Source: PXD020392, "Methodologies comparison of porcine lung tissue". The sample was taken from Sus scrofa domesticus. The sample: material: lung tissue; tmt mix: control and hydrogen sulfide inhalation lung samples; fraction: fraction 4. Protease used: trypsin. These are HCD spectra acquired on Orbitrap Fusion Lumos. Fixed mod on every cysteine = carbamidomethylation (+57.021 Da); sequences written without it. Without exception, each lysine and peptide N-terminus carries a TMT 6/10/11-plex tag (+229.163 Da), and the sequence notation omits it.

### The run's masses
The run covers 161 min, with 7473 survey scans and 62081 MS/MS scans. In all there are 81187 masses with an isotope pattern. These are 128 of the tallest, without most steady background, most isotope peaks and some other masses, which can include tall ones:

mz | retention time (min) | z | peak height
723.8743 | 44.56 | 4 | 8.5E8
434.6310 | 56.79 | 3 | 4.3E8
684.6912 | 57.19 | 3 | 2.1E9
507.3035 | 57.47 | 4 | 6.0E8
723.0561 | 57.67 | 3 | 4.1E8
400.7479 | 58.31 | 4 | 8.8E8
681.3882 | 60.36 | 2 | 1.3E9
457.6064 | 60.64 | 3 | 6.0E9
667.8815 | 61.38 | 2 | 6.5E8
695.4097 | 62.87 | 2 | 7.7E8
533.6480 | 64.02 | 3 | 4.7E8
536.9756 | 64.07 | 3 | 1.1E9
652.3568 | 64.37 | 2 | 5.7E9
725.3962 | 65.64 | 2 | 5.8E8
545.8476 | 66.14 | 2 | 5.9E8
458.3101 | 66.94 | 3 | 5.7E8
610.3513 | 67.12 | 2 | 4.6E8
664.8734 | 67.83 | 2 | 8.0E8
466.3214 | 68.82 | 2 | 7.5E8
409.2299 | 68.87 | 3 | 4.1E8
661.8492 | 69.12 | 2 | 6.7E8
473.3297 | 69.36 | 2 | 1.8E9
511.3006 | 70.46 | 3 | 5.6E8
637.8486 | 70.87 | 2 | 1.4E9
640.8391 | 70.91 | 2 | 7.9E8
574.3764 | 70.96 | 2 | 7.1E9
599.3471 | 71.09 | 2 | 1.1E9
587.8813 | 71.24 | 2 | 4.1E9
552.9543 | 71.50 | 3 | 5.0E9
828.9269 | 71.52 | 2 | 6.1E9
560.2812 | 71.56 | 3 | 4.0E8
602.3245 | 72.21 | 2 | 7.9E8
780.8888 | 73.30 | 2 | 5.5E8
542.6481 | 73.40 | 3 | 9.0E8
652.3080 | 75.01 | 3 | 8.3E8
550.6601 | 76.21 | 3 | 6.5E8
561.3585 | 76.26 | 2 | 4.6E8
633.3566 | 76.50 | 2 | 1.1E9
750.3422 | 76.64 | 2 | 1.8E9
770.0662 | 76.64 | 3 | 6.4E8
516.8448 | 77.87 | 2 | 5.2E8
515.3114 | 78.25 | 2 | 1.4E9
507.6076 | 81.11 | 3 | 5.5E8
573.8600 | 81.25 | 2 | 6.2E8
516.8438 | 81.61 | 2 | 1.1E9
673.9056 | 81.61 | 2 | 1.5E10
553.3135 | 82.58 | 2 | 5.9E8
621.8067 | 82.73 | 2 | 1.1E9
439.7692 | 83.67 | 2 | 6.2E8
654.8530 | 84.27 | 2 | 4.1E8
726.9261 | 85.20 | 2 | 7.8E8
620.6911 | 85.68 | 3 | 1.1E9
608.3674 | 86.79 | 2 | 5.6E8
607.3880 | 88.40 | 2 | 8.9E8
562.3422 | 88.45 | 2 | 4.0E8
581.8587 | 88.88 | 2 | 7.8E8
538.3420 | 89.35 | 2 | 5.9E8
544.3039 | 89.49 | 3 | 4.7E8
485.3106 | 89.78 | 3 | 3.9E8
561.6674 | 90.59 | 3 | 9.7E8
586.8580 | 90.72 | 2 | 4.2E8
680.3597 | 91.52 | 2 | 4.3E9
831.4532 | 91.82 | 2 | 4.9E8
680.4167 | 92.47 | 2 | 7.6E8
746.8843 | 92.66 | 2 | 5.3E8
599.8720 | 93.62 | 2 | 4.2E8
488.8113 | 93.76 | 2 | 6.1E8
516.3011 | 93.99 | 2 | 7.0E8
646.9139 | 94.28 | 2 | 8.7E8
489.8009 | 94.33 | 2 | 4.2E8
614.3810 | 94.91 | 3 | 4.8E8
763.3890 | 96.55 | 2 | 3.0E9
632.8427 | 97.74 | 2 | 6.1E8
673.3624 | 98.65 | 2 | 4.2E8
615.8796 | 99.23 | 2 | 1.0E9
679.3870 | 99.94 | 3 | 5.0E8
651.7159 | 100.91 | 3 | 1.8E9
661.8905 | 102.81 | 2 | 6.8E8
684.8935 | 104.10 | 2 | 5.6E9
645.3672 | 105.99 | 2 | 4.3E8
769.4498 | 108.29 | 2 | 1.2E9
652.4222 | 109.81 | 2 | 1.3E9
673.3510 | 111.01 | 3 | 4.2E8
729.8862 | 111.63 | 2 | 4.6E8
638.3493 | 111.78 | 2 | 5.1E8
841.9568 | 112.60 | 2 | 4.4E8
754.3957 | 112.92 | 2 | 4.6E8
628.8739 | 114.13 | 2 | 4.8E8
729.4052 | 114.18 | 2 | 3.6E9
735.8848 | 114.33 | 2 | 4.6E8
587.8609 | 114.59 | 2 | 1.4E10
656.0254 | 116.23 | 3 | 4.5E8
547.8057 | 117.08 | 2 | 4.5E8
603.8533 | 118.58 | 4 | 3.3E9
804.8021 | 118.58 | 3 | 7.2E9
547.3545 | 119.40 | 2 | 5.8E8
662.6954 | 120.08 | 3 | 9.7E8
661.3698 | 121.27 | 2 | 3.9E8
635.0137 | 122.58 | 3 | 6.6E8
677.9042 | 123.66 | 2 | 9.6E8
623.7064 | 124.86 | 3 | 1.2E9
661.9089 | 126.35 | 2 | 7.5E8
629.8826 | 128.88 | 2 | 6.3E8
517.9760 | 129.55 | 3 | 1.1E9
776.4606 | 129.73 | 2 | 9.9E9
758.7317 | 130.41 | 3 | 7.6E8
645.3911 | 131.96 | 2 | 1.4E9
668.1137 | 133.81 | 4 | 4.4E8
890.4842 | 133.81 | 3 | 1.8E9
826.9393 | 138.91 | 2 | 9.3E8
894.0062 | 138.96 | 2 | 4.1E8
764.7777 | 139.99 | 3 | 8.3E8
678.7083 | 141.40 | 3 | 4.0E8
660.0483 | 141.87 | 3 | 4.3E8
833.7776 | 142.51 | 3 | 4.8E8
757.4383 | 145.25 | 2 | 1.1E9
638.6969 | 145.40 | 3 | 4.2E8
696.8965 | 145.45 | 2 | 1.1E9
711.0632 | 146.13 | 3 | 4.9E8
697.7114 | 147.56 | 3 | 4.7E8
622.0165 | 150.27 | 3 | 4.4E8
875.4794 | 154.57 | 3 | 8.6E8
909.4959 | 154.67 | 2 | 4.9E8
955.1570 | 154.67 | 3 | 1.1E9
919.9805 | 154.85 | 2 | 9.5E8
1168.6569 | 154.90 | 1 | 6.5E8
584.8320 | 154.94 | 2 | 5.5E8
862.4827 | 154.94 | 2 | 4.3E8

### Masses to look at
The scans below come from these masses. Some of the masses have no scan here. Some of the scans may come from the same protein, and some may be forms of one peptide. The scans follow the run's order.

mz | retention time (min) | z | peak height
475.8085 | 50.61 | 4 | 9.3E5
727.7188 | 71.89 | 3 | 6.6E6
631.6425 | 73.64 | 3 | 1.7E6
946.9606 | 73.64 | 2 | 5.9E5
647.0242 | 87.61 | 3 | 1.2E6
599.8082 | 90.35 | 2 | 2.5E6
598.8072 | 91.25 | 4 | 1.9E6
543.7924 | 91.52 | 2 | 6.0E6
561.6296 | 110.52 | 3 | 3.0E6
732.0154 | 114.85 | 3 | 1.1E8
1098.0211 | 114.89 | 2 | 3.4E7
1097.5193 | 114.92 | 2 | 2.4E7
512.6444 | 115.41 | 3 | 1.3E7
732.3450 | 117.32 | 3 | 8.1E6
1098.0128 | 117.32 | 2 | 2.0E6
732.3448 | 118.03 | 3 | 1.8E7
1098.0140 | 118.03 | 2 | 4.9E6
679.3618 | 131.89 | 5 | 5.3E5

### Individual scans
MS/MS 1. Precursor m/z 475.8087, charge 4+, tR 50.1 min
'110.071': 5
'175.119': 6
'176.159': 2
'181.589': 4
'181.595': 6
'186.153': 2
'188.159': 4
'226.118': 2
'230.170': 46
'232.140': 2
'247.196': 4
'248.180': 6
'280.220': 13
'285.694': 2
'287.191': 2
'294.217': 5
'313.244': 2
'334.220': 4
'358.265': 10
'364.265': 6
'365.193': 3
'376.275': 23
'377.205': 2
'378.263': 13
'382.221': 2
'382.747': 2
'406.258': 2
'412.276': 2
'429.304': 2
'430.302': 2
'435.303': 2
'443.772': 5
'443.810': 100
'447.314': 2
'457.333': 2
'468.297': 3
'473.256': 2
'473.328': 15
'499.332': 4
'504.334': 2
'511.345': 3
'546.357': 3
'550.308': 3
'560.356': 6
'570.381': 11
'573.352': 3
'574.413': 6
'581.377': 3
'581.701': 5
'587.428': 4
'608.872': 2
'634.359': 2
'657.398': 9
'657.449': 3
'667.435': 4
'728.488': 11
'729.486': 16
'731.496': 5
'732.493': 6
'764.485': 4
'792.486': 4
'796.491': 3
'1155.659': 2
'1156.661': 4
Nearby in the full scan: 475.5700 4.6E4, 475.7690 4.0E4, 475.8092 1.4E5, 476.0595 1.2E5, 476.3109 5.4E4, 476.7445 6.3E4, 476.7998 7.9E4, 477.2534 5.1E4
Assigned peaks: 376.275 [y1+ +K], 473.328 [y2+ +P], 570.381 [y3+ +P], 285.694 [y3++], 667.435 [y4+ +P], 334.220 [y4++], 764.485 [y5+ +P], 382.747 [y5++], 573.352 [y8++ +PQR], 608.872 [y9++ +A], 657.398 [y10++ +P], 587.428 [b1+ +K], 294.217 [b1++], 378.263 [b3++ +PA], 358.265 [y1-H2O+], 560.356 [b6-NH3++], 382.221 [int. PQR], 550.308 [int. PAPQR], 230.170 [whole tag]
Proposed sequence: KPAPQRPPPPK
Est. probability: 0.99
Protein: Protein Shroom2 (A0A8D1W192)

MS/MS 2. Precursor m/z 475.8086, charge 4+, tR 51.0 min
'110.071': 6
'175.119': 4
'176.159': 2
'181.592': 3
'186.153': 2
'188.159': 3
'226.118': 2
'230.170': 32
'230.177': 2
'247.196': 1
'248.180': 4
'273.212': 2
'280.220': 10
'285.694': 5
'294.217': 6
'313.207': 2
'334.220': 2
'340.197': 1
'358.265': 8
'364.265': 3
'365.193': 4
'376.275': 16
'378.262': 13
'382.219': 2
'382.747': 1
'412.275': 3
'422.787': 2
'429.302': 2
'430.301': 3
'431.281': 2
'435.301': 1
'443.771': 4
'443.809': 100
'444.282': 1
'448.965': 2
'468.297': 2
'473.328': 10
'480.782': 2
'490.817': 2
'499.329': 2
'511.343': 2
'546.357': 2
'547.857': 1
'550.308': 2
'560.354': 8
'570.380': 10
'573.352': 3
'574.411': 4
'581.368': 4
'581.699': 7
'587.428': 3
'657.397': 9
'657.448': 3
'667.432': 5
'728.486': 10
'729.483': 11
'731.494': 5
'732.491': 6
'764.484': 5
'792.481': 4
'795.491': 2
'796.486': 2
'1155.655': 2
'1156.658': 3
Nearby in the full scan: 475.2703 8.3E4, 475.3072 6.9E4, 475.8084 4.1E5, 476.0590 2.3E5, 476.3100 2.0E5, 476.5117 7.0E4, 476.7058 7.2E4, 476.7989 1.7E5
Same precursor as scan 1. Shared peaks include scan 1's y3+, y3++, y4+, y4++, y5+, y5++, y8++ and y10++.
Assigned peaks: 376.275 [y1+ +K], 473.328 [y2+ +P], 570.380 [y3+ +P], 285.694 [y3++], 667.432 [y4+ +P], 334.220 [y4++], 764.484 [y5+ +P], 382.747 [y5++], 573.352 [y8++ +PQR], 657.397 [y10++ +PA], 587.428 [b1+ +K], 294.217 [b1++], 378.262 [b3++ +PA], 490.817 [b5++ +PQ], 444.282 [b8+++ +RPP], 358.265 [y1-H2O+], 560.354 [b6-NH3++], 382.219 [int. PQR], 550.308 [int. PAPQR], 230.170 [whole tag]
Proposed sequence: KPAPQRPPPPK
Est. probability: 0.99
Protein: Protein Shroom2 (A0A8D1W192)

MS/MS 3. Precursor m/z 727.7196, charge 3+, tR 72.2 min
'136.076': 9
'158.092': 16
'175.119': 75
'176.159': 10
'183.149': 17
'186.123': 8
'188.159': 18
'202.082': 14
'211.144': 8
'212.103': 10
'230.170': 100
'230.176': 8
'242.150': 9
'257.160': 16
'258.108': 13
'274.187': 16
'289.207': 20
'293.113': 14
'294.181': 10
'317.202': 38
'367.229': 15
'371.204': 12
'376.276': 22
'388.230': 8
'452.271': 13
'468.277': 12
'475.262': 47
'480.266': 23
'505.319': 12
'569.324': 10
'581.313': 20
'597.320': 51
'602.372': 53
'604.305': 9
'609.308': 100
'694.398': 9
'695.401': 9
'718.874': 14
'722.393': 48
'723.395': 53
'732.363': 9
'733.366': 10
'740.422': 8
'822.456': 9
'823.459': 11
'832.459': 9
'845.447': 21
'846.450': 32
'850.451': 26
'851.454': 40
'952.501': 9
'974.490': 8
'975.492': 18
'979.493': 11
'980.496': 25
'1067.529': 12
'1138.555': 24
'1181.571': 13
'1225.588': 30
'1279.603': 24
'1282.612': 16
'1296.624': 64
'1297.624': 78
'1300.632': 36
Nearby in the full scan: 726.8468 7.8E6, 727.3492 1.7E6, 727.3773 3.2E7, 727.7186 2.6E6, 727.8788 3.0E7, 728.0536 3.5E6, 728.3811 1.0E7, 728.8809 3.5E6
Assigned peaks: 376.276 [y1+ +K], 505.319 [y2+ +E], 602.372 [y3+ +P], 832.459 [y5+ +TE], 367.229 [b1+ +H], 468.277 [b2+ +T], 597.320 [b3+ +E], 569.324 [a3+], 230.170 [whole tag]
Proposed sequence: HTEPNETTPLTEPEK
Est. probability: 0.90
Protein: Neural cell adhesion molecule 1 (A0A480HDA3)

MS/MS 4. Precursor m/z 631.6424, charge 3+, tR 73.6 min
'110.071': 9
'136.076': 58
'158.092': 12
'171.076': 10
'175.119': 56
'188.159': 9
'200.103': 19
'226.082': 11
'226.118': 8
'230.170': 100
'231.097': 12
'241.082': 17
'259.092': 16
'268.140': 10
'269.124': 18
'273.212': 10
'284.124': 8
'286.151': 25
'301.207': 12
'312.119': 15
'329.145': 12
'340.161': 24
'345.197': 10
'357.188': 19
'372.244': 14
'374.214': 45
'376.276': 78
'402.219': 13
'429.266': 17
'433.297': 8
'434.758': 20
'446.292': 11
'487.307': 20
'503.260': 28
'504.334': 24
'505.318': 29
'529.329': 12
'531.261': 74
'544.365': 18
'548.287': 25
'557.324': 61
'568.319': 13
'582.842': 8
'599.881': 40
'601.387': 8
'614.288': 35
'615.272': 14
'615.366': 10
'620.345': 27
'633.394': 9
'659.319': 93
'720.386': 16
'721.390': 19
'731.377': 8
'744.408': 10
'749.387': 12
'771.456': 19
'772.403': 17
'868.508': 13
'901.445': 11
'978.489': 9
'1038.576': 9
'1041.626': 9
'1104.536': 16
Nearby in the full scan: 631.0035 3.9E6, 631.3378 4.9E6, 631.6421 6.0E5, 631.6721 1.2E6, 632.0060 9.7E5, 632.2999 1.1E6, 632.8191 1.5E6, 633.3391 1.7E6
Assigned peaks: 376.276 [y1+ +K], 505.318 [y2+ +E], 620.345 [y3+ +D], 749.387 [y4+ +E], 345.197 [b1+ +D], 402.219 [b2+ +G], 531.261 [b3+ +E], 659.319 [b4+ +Q], 772.403 [b5+ +I], 901.445 [b6+ +E], 487.307 [y2-H2O+], 731.377 [y4-H2O+], 744.408 [a5+], 230.170 [whole tag]
Proposed sequence: DGEQIENEEDEK
Est. probability: 0.99
Protein: Neural cell adhesion molecule 1 (A0A480HDA3)

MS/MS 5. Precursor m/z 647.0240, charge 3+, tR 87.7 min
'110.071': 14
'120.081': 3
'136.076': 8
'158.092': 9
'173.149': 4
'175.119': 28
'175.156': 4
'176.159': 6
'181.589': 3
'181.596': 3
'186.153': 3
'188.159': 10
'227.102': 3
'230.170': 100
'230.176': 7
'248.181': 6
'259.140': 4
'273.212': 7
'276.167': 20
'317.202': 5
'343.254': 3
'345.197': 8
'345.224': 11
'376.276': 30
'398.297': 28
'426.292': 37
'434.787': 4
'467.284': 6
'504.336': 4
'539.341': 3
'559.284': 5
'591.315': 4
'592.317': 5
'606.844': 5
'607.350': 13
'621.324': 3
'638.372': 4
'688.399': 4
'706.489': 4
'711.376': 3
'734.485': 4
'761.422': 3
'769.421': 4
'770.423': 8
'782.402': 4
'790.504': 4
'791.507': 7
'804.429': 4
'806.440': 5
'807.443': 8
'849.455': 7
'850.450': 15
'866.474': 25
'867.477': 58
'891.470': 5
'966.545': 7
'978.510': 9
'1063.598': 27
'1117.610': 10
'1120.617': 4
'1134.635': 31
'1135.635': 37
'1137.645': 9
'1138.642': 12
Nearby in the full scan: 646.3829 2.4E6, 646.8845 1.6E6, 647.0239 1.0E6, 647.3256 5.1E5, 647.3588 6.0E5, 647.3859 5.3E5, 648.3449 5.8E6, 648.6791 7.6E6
Assigned peaks: 376.276 [y1+ +K], 638.372 [y3+ +FD], 978.510 [y6+ +PNE], 345.197 [b1+ +D], 782.402 [b9++], 317.202 [a1+], 120.081 [immonium F], 230.170 [whole tag]
Proposed sequence: DVCKPNEFDK
Est. probability: 0.90
Protein: Protein Shroom2 (A0A8D1W192)

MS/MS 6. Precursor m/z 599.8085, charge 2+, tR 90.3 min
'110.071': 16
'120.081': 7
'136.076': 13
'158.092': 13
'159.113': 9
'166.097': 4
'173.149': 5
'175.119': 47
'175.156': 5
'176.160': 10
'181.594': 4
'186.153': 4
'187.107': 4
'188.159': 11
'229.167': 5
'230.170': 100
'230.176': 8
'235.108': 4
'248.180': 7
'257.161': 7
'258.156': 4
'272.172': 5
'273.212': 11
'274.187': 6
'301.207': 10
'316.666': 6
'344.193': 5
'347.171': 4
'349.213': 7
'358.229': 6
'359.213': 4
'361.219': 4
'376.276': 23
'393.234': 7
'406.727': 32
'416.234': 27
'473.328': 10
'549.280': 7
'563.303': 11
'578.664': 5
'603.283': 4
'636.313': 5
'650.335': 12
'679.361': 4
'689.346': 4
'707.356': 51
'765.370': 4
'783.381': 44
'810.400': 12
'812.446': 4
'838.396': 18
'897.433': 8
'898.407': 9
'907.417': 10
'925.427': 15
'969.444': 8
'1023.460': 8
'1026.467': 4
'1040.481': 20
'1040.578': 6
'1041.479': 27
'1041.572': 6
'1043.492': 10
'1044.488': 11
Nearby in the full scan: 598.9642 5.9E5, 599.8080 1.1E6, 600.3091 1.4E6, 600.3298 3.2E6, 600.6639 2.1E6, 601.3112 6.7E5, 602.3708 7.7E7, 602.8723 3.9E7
Assigned peaks: 175.119 [y1+ +R], 274.187 [y2+ +V], 361.219 [y3+ +S], 549.280 [y5+ +GM], 636.313 [y6+ +S], 783.381 [y7+ +F], 898.407 [y8+ +D], 301.207 [b1+ +A], 416.234 [b2+ +D], 563.303 [b3+ +F], 650.335 [b4+ +S], 707.356 [b5+ +G], 838.396 [b6+ +M], 925.427 [b7+ +S], 158.092 [y1-NH3+], 257.161 [y2-NH3+], 344.193 [y3-NH3+], 765.370 [y7-H2O+], 689.346 [b5-H2O+], 907.417 [b7-H2O+], 273.212 [a1+], 679.361 [a5+], 810.400 [a6+], 897.433 [a7+], 159.113 [int. SV-CO], 187.107 [int. SV], 235.108 [int. FS], 120.081 [immonium F], 230.170 [whole tag]
Proposed sequence: ADFSGMSVR
Est. probability: 0.99
Protein: Serpin B8 (SERPINB8, A0A0B8RSA4)

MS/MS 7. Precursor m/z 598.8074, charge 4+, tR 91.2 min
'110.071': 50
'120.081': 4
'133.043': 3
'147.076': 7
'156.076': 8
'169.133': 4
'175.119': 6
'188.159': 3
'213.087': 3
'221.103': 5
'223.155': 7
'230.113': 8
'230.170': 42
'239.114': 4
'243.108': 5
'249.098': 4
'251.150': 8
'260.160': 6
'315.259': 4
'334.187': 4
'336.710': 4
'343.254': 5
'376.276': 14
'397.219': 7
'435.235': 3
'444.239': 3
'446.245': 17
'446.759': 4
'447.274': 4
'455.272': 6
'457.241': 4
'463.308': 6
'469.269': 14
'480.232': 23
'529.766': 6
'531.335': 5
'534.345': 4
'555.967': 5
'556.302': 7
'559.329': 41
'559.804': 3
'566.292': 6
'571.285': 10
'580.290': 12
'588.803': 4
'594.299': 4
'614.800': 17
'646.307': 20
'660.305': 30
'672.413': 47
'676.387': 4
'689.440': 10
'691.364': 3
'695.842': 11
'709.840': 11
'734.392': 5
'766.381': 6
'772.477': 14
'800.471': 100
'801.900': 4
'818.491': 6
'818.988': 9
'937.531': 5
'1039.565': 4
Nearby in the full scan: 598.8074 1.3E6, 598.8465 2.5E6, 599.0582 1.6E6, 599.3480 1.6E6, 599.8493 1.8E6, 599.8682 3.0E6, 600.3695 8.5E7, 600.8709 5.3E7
Assigned peaks: 156.076 [y1+ +H], 243.108 [y2+ +S], 457.241 [y4+ +TI], 594.299 [y5+ +H], 480.232 [b6++], 529.766 [b7++ +V], 580.290 [b8++ +T], 660.305 [b9++ +C], 709.840 [b10++ +V], 766.381 [b11++ +L], 801.900 [b12++ +A], 571.285 [b8-H2O++], 334.187 [int. PVH], 435.235 [int. PVHT], 110.071 [immonium H], 133.043 [immonium C(cam)], 230.170 [whole tag]
Proposed sequence: SCRPNDVTCVLAPVHTISH
Est. probability: 0.99
Protein: Fibulin-1 (FBLN1, A0A4X1VYX8)

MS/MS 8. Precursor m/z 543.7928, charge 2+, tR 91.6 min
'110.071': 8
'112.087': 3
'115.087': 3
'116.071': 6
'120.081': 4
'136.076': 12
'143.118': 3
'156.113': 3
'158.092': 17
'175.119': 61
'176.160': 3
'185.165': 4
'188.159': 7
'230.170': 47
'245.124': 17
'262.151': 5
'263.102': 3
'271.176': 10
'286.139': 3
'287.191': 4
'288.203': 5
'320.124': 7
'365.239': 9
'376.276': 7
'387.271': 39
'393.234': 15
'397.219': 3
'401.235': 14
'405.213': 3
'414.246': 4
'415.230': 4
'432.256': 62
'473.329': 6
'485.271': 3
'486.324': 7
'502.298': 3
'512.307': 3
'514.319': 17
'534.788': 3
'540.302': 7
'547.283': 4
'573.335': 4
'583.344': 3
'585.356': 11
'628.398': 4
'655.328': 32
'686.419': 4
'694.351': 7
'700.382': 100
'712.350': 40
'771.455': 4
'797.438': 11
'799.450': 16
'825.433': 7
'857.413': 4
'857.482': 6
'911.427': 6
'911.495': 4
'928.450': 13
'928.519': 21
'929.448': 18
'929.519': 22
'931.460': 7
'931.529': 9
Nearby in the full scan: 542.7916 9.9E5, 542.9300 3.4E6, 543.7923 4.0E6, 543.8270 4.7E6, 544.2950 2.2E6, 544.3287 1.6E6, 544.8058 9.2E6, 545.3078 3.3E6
Assigned peaks: 175.119 [y1+ +R], 262.151 [y2+ +S], 432.256 [y4+ +GI], 547.283 [y5+ +D], 694.351 [y6+ +F], 393.234 [b1+ +Y], 540.302 [b2+ +F], 655.328 [b3+ +D], 712.350 [b4+ +G], 825.433 [b5+ +I], 158.092 [y1-NH3+], 245.124 [y2-NH3+], 414.246 [y4-H2O+], 415.230 [y4-NH3+], 365.239 [a1+], 512.307 [a2+], 797.438 [a5+], 534.788 [precursor-H2O++], 286.139 [int. DGI], 320.124 [int. FDG], 112.087 [immonium R-NH3], 120.081 [immonium F], 136.076 [immonium Y], 230.170 [whole tag]
Proposed sequence: YFDGISR
Est. probability: 0.99
Protein: Fibulin-1 (FBLN1, A0A4X1VYX8)

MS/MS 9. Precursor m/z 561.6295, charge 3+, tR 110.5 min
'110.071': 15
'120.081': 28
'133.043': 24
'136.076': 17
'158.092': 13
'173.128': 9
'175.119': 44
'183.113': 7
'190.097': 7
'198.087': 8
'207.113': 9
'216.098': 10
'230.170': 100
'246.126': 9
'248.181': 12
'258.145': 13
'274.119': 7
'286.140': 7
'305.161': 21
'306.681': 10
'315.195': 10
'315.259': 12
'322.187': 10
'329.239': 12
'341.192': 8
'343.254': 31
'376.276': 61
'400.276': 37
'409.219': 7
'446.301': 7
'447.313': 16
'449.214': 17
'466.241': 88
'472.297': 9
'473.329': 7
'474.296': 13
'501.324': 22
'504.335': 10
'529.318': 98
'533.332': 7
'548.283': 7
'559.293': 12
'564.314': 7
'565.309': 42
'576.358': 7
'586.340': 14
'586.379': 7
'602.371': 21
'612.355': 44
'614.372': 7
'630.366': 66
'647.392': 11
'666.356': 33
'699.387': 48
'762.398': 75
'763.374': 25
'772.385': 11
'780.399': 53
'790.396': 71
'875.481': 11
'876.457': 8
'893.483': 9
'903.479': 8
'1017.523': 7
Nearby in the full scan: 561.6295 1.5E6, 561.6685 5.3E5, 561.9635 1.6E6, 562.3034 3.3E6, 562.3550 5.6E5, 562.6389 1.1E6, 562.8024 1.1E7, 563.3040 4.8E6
Assigned peaks: 175.119 [y1+ +R], 322.187 [y2+ +F], 409.219 [y3+ +S], 466.241 [y4+ +G], 565.309 [y5+ +V], 666.356 [y6+ +T], 780.399 [y7+ +N], 893.483 [y8+ +I], 343.254 [b1+ +L], 400.276 [b2+ +G], 529.318 [b3+ +E], 630.366 [b4+ +T], 790.396 [b5+ +C], 903.479 [b6+ +I], 1017.523 [b7+ +N], 158.092 [y1-NH3+], 305.161 [y2-NH3+], 449.214 [y4-NH3+], 548.283 [y5-NH3+], 763.374 [y7-NH3+], 875.481 [y8-H2O+], 876.457 [y8-NH3+], 612.355 [b4-H2O+], 772.385 [b5-H2O+], 315.259 [a1+], 501.324 [a3+], 602.371 [a4+], 762.398 [a5+], 198.087 [int. NT-H2O], 216.098 [int. NT], 258.145 [int. TVG], 120.081 [immonium F], 133.043 [immonium C(cam)], 230.170 [whole tag]
Proposed sequence: LGETCINTVGSFR
Est. probability: 0.99
Protein: Fibulin-1 (FBLN1, A0A4X1VYX8)

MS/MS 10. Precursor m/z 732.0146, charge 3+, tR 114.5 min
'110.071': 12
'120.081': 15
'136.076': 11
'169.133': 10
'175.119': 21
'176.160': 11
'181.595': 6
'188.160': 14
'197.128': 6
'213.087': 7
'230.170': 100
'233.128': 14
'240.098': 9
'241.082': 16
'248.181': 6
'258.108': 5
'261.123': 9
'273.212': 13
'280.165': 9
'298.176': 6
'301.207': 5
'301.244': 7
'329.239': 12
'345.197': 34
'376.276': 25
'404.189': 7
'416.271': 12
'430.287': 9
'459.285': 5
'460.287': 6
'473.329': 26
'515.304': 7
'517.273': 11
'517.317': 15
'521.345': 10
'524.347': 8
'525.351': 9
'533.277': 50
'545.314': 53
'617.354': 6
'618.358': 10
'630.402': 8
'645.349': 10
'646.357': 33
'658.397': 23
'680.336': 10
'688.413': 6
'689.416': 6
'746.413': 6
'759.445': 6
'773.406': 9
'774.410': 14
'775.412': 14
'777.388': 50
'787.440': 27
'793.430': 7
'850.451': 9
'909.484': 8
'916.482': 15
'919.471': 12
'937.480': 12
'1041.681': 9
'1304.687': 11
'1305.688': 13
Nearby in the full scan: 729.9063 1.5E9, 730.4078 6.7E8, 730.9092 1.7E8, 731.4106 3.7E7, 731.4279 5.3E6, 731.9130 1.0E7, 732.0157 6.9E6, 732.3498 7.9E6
Assigned peaks: 175.119 [y1+ +R], 404.189 [y3+ +ND], 517.273 [y4+ +L], 680.336 [y5+ +Y], 777.388 [y6+ +P], 329.239 [b1+ +V], 416.271 [b2+ +S], 545.314 [b3+ +E], 658.397 [b4+ +I], 787.440 [b5+ +E], 916.482 [b6+ +E], 301.244 [a1+], 517.317 [a3+], 630.402 [a4+], 759.445 [a5+], 136.076 [immonium Y], 230.170 [whole tag]
Proposed sequence: VSEIEEEQEDPYLNDR
Est. probability: 0.99
Protein: Fibulin-1 (FBLN1, A0A4X1VYX8)

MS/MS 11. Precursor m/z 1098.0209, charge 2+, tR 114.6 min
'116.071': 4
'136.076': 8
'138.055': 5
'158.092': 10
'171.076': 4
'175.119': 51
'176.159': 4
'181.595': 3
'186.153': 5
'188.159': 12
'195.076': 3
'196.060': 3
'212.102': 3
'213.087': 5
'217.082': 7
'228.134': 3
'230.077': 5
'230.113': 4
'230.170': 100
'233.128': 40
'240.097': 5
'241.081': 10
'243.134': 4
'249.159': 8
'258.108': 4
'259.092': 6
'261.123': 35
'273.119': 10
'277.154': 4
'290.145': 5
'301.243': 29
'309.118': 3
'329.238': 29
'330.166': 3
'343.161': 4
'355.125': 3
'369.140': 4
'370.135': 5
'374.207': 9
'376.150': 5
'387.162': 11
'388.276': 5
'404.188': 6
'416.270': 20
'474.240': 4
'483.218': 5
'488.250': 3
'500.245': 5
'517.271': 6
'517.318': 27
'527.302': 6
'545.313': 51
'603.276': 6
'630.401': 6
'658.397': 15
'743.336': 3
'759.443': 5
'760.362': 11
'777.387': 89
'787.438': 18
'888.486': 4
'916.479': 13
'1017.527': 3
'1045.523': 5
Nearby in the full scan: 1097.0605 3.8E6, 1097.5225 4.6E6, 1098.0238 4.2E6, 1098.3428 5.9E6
Assigned peaks: 175.119 [y1+ +R], 290.145 [y2+ +D], 404.188 [y3+ +N], 517.271 [y4+ +L], 777.387 [y6+ +PY], 329.238 [b1+ +V], 416.270 [b2+ +S], 545.313 [b3+ +E], 658.397 [b4+ +I], 787.438 [b5+ +E], 916.479 [b6+ +E], 1045.523 [b7+ +E], 158.092 [y1-NH3+], 273.119 [y2-NH3+], 387.162 [y3-NH3+], 500.245 [y4-NH3+], 760.362 [y6-NH3+], 527.302 [b3-H2O+], 301.243 [a1+], 388.276 [a2+], 517.318 [a3+], 630.401 [a4+], 759.443 [a5+], 888.486 [a6+], 1017.527 [a7+], 213.087 [int. DP], 217.082 [int. SE], 228.134 [int. LN], 230.077 [int. ND], 230.113 [int. EQ-CO], 233.128 [int. PY-CO], 240.097 [int. EQ-H2O], 241.081 [int. EE-H2O], 243.134 [int. EI], 249.159 [int. YL-CO], 258.108 [int. EQ], 259.092 [int. EE], 261.123 [int. PY], 277.154 [int. YL], 330.166 [int. SEI], 343.161 [int. LND], 374.207 [int. PYL], 376.150 [int. DPY], 488.250 [int. PYLN], 603.276 [int. PYLND], 136.076 [immonium Y], 230.170 [whole tag]
Proposed sequence: VSEIEEEQEDPYLNDR via the M+1 peak
Est. probability: 0.99
Protein: Fibulin-1 (FBLN1, A0A4X1VYX8)

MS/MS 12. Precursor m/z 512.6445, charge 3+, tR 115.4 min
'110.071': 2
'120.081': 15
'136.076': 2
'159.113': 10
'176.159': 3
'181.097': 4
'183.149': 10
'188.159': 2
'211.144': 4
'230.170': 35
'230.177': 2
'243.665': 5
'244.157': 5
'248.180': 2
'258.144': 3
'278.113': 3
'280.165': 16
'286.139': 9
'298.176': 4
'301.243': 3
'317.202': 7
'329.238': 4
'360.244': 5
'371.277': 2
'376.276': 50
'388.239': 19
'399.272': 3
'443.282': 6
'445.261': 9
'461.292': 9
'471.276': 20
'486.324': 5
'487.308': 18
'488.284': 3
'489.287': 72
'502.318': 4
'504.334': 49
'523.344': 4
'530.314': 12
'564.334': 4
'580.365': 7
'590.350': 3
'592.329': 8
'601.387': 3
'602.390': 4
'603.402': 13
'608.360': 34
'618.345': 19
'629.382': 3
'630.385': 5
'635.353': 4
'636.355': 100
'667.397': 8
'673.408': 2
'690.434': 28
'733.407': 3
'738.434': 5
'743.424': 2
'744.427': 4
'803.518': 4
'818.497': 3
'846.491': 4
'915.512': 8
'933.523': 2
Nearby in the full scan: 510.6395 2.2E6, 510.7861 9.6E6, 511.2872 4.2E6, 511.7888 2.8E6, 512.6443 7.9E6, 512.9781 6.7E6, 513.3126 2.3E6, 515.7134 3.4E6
Assigned peaks: 376.276 [y1+ +K], 504.334 [y2+ +Q], 603.402 [y3+ +V], 846.491 [y6+ +GAD], 690.434 [b4+], 818.497 [b6+ +GA], 933.523 [b7+ +D], 486.324 [y2-H2O+], 487.308 [y2-NH3+], 244.157 [y2-NH3++], 601.387 [b3-H2O+], 915.512 [b7-H2O+], 286.139 [int. ADV], 136.076 [immonium Y], 230.170 [whole tag]
Proposed sequence: LLYAGADVQK
Est. probability: 0.75
Protein: Ankyrin repeat and SOCS box containing 5 (ASB5, A0A8D0Q591), if the peptide is right

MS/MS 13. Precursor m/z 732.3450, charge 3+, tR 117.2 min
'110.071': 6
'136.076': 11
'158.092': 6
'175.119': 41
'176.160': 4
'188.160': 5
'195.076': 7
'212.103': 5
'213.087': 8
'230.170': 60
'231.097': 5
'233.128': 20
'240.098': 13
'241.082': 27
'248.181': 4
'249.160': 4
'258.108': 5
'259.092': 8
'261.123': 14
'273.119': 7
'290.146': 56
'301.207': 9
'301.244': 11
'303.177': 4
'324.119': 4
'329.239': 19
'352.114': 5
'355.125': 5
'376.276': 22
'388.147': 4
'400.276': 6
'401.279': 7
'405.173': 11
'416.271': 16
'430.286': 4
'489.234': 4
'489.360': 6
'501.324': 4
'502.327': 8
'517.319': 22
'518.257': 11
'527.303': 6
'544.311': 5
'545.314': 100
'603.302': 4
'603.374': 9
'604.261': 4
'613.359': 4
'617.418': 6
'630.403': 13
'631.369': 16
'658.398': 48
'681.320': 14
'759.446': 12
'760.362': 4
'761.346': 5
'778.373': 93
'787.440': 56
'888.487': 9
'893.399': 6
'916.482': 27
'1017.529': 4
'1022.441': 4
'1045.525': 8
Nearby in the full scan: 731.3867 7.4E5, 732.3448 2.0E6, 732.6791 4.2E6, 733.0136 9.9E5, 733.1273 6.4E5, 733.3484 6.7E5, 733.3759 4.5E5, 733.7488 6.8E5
Against scan 10, the neutral mass is about 0.99 Da heavier. The peaks in common include that scan's b1+, b2+, b3+, b4+, b5+, b6+ and y1+. Moved by the same mass: that scan's y3+ to 405.173, y4+ to 518.257, y5+ to 681.320, y6+ to 778.373.
Assigned peaks: 175.119 [y1+ +R], 290.146 [y2+ +D], 405.173 [y3+ +N(deam)], 518.257 [y4+ +L], 681.320 [y5+ +Y], 778.373 [y6+ +P], 893.399 [y7+ +D], 1022.441 [y8+ +E], 329.239 [b1+ +V], 416.271 [b2+ +S], 545.314 [b3+ +E], 658.398 [b4+ +I], 787.440 [b5+ +E], 916.482 [b6+ +E], 1045.525 [b7+ +E], 158.092 [y1-NH3+], 273.119 [y2-NH3+], 388.147 [y3-NH3+], 760.362 [y6-H2O+], 761.346 [y6-NH3+], 527.303 [b3-H2O+], 301.244 [a1+], 517.319 [a3+], 630.403 [a4+], 759.446 [a5+], 888.487 [a6+], 1017.529 [a7+], 213.087 [int. DP], 231.097 [int. EE-CO], 233.128 [int. PY-CO], 240.098 [int. EQ-H2O], 241.082 [int. EE-H2O], 258.108 [int. EQ], 259.092 [int. EE], 261.123 [int. PY], 489.234 [int. DPYL], 604.261 [int. PYLN(deam)D], 136.076 [immonium Y], 230.170 [whole tag]
Proposed sequence: VSEIEEEQEDPYLN(deam)DR
Est. probability: 0.99
Protein: Fibulin-1 (FBLN1, A0A4X1VYX8)

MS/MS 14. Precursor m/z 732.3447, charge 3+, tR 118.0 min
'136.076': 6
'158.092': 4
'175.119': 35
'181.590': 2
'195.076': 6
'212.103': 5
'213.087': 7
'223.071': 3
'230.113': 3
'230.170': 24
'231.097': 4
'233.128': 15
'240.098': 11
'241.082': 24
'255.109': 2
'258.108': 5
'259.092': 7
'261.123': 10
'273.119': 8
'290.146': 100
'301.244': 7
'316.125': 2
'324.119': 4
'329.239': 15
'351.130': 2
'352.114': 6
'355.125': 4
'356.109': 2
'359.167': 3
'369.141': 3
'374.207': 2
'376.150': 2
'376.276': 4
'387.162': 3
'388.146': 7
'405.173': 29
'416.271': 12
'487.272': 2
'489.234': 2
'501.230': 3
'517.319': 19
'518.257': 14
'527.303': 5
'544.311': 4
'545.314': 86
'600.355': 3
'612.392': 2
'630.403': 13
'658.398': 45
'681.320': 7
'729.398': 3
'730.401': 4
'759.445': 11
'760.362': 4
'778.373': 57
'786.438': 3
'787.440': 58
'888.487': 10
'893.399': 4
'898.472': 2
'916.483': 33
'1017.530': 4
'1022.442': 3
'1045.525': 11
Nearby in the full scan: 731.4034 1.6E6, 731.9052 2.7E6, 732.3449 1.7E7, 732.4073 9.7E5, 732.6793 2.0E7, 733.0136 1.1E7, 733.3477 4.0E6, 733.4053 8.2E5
Same precursor as scan 13. The peaks in common include scan 13's y1+, y2+, y3+, y4+, y5+, y6+, y7+ and y8+.
Assigned peaks: 175.119 [y1+ +R], 290.146 [y2+ +D], 405.173 [y3+ +N(deam)], 518.257 [y4+ +L], 681.320 [y5+ +Y], 778.373 [y6+ +P], 893.399 [y7+ +D], 1022.442 [y8+ +E], 329.239 [b1+ +V], 416.271 [b2+ +S], 545.314 [b3+ +E], 658.398 [b4+ +I], 787.440 [b5+ +E], 916.483 [b6+ +E], 1045.525 [b7+ +E], 158.092 [y1-NH3+], 273.119 [y2-NH3+], 387.162 [y3-H2O+], 388.146 [y3-NH3+], 501.230 [y4-NH3+], 760.362 [y6-H2O+], 527.303 [b3-H2O+], 898.472 [b6-H2O+], 301.244 [a1+], 517.319 [a3+], 630.403 [a4+], 759.445 [a5+], 888.487 [a6+], 1017.530 [a7+], 213.087 [int. DP], 230.113 [int. EQ-CO], 231.097 [int. EE-CO], 233.128 [int. PY-CO], 240.098 [int. EQ-H2O], 241.082 [int. EE-H2O], 258.108 [int. EQ], 259.092 [int. EE], 261.123 [int. PY], 374.207 [int. PYL], 376.150 [int. DPY], 489.234 [int. DPYL], 136.076 [immonium Y], 230.170 [whole tag]
Proposed sequence: VSEIEEEQEDPYLN(deam)DR
Est. probability: 0.99
Protein: Fibulin-1 (FBLN1, A0A4X1VYX8)

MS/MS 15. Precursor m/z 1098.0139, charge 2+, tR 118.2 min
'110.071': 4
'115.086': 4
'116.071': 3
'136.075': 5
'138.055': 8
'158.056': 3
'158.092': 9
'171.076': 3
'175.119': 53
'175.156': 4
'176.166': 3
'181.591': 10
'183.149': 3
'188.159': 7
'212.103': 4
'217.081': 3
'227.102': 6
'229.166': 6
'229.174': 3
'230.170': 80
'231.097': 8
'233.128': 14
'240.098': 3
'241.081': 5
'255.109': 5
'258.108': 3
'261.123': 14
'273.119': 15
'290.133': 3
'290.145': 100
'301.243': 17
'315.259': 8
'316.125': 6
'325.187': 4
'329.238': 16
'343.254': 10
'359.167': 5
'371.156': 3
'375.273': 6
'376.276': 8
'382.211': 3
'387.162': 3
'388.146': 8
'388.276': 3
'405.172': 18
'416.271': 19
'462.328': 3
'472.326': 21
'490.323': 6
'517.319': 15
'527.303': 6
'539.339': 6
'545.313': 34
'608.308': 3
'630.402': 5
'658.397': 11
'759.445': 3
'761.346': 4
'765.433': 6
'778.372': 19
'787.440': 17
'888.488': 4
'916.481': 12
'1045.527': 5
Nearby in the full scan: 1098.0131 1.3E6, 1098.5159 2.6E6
The same neutral mass as scan 13, in a different charge state. The peaks in common include scan 13's b4+, b5+, b6+, b7+, y1+, y2+, y3+ and y6+.
Assigned peaks: 175.119 [y1+ +R], 290.145 [y2+ +D], 405.172 [y3+ +N(deam)], 778.372 [y6+ +PYL], 329.238 [b1+ +V], 416.271 [b2+ +S], 545.313 [b3+ +E], 658.397 [b4+ +I], 787.440 [b5+ +E], 916.481 [b6+ +E], 1045.527 [b7+ +E], 158.092 [y1-NH3+], 273.119 [y2-NH3+], 387.162 [y3-H2O+], 388.146 [y3-NH3+], 761.346 [y6-NH3+], 527.303 [b3-H2O+], 301.243 [a1+], 388.276 [a2+], 517.319 [a3+], 630.402 [a4+], 759.445 [a5+], 888.488 [a6+], 217.081 [int. SE], 233.128 [int. PY-CO], 240.098 [int. EQ-H2O], 258.108 [int. EQ], 261.123 [int. PY], 136.075 [immonium Y], 230.170 [whole tag]
Proposed sequence: VSEIEEEQEDPYLN(deam)DR
Est. probability: 0.99
Protein: Fibulin-1 (FBLN1, A0A4X1VYX8)

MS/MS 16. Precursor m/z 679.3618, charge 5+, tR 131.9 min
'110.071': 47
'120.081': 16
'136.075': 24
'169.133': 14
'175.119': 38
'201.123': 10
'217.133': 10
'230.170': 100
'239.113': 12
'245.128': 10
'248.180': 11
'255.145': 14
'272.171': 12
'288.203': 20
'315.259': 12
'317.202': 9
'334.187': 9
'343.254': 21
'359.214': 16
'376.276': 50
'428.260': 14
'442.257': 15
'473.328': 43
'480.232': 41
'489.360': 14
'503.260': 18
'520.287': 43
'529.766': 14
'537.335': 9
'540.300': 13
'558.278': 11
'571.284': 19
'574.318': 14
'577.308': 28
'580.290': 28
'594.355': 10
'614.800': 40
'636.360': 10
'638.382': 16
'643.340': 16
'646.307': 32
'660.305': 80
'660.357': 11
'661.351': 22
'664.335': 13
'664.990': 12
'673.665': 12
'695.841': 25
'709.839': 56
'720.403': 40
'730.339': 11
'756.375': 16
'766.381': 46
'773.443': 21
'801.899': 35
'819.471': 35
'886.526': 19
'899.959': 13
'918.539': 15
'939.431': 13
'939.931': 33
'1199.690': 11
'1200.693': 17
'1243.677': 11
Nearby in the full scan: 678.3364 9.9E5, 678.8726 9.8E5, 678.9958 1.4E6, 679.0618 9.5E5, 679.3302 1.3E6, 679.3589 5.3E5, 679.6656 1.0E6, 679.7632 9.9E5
Relative to scan 7, the neutral mass is about 1000.57 Da heavier. Shared peaks include that scan's b6++, b7++, b8++, b9++, b10++, b11++ and b12++. Shifted by that mass: that scan's y2+ to 1243.677 (y11+ here).
Assigned peaks: 175.119 [y1+ +R], 520.287 [y4+ +PTF], 720.403 [y6+ +SL], 819.471 [y7+ +V], 918.539 [y8+ +V], 1243.677 [y11+ +SHT], 317.202 [b1+ +S], 480.232 [b6++], 529.766 [b7++ +V], 580.290 [b8++ +T], 660.305 [b9++ +C], 709.839 [b10++ +V], 766.381 [b11++ +L], 801.899 [b12++ +A], 899.959 [b14++ +PV], 503.260 [y4-NH3+], 571.284 [b8-H2O++], 201.123 [int. VT], 239.113 [int. HT], 334.187 [int. PVH], 110.071 [immonium H], 120.081 [immonium F], 230.170 [whole tag]
Proposed sequence: SCRPNDVTCVLAPVHTISHTVVSLPTFR
Est. probability: 0.99
Protein: Fibulin-1 (FBLN1, A0A4X1VYX8)

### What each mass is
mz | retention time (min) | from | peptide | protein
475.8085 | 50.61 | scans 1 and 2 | KPAPQRPPPPK | Protein Shroom2 (A0A8D1W192)
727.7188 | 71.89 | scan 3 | HTEPNETTPLTEPEK | Neural cell adhesion molecule 1 (A0A480HDA3)
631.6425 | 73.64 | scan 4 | DGEQIENEEDEK | Neural cell adhesion molecule 1 (A0A480HDA3)
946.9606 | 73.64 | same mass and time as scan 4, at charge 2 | DGEQIENEEDEK | Neural cell adhesion molecule 1 (A0A480HDA3)
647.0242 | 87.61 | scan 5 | DVCKPNEFDK | Protein Shroom2 (A0A8D1W192)
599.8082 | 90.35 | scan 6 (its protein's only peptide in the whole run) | ADFSGMSVR | SERPINB8 (rests on one peptide)
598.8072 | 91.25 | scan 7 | SCRPNDVTCVLAPVHTISH | FBLN1
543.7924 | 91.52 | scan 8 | YFDGISR | FBLN1
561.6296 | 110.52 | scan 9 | LGETCINTVGSFR | FBLN1
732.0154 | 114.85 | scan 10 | VSEIEEEQEDPYLNDR | FBLN1
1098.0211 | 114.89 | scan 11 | VSEIEEEQEDPYLNDR via the M+1 peak | FBLN1
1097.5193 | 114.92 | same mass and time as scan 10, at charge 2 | VSEIEEEQEDPYLNDR | FBLN1
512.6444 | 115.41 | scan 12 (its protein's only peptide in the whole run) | LLYAGADVQK (uncertain) | ASB5, if the peptide is right (rests on one peptide)
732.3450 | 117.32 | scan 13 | VSEIEEEQEDPYLN(deam)DR | FBLN1
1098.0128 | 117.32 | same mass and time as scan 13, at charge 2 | VSEIEEEQEDPYLN(deam)DR | FBLN1
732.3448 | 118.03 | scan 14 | VSEIEEEQEDPYLN(deam)DR | FBLN1
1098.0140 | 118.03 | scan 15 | VSEIEEEQEDPYLN(deam)DR | FBLN1
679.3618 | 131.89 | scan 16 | SCRPNDVTCVLAPVHTISHTVVSLPTFR | FBLN1

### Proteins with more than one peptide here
- Scans 1, 2 and 5: 2 peptides of Protein Shroom2 (A0A8D1W192). These scans cover residues 1002-1012 and 1416-1425 of its 1554 residues.
- Scans 3 and 4: 2 peptides of Neural cell adhesion molecule 1 (A0A480HDA3). These scans cover residues 250-261 and 796-810 of its 848 residues.
- Scans 7, 8, 9, 10, 11, 13, 14, 15 and 16: 5 peptides of Fibulin-1 (FBLN1, A0A4X1VYX8). These scans cover residues 280-295, 345-357, 505-511 and 696-723 of its 819 residues.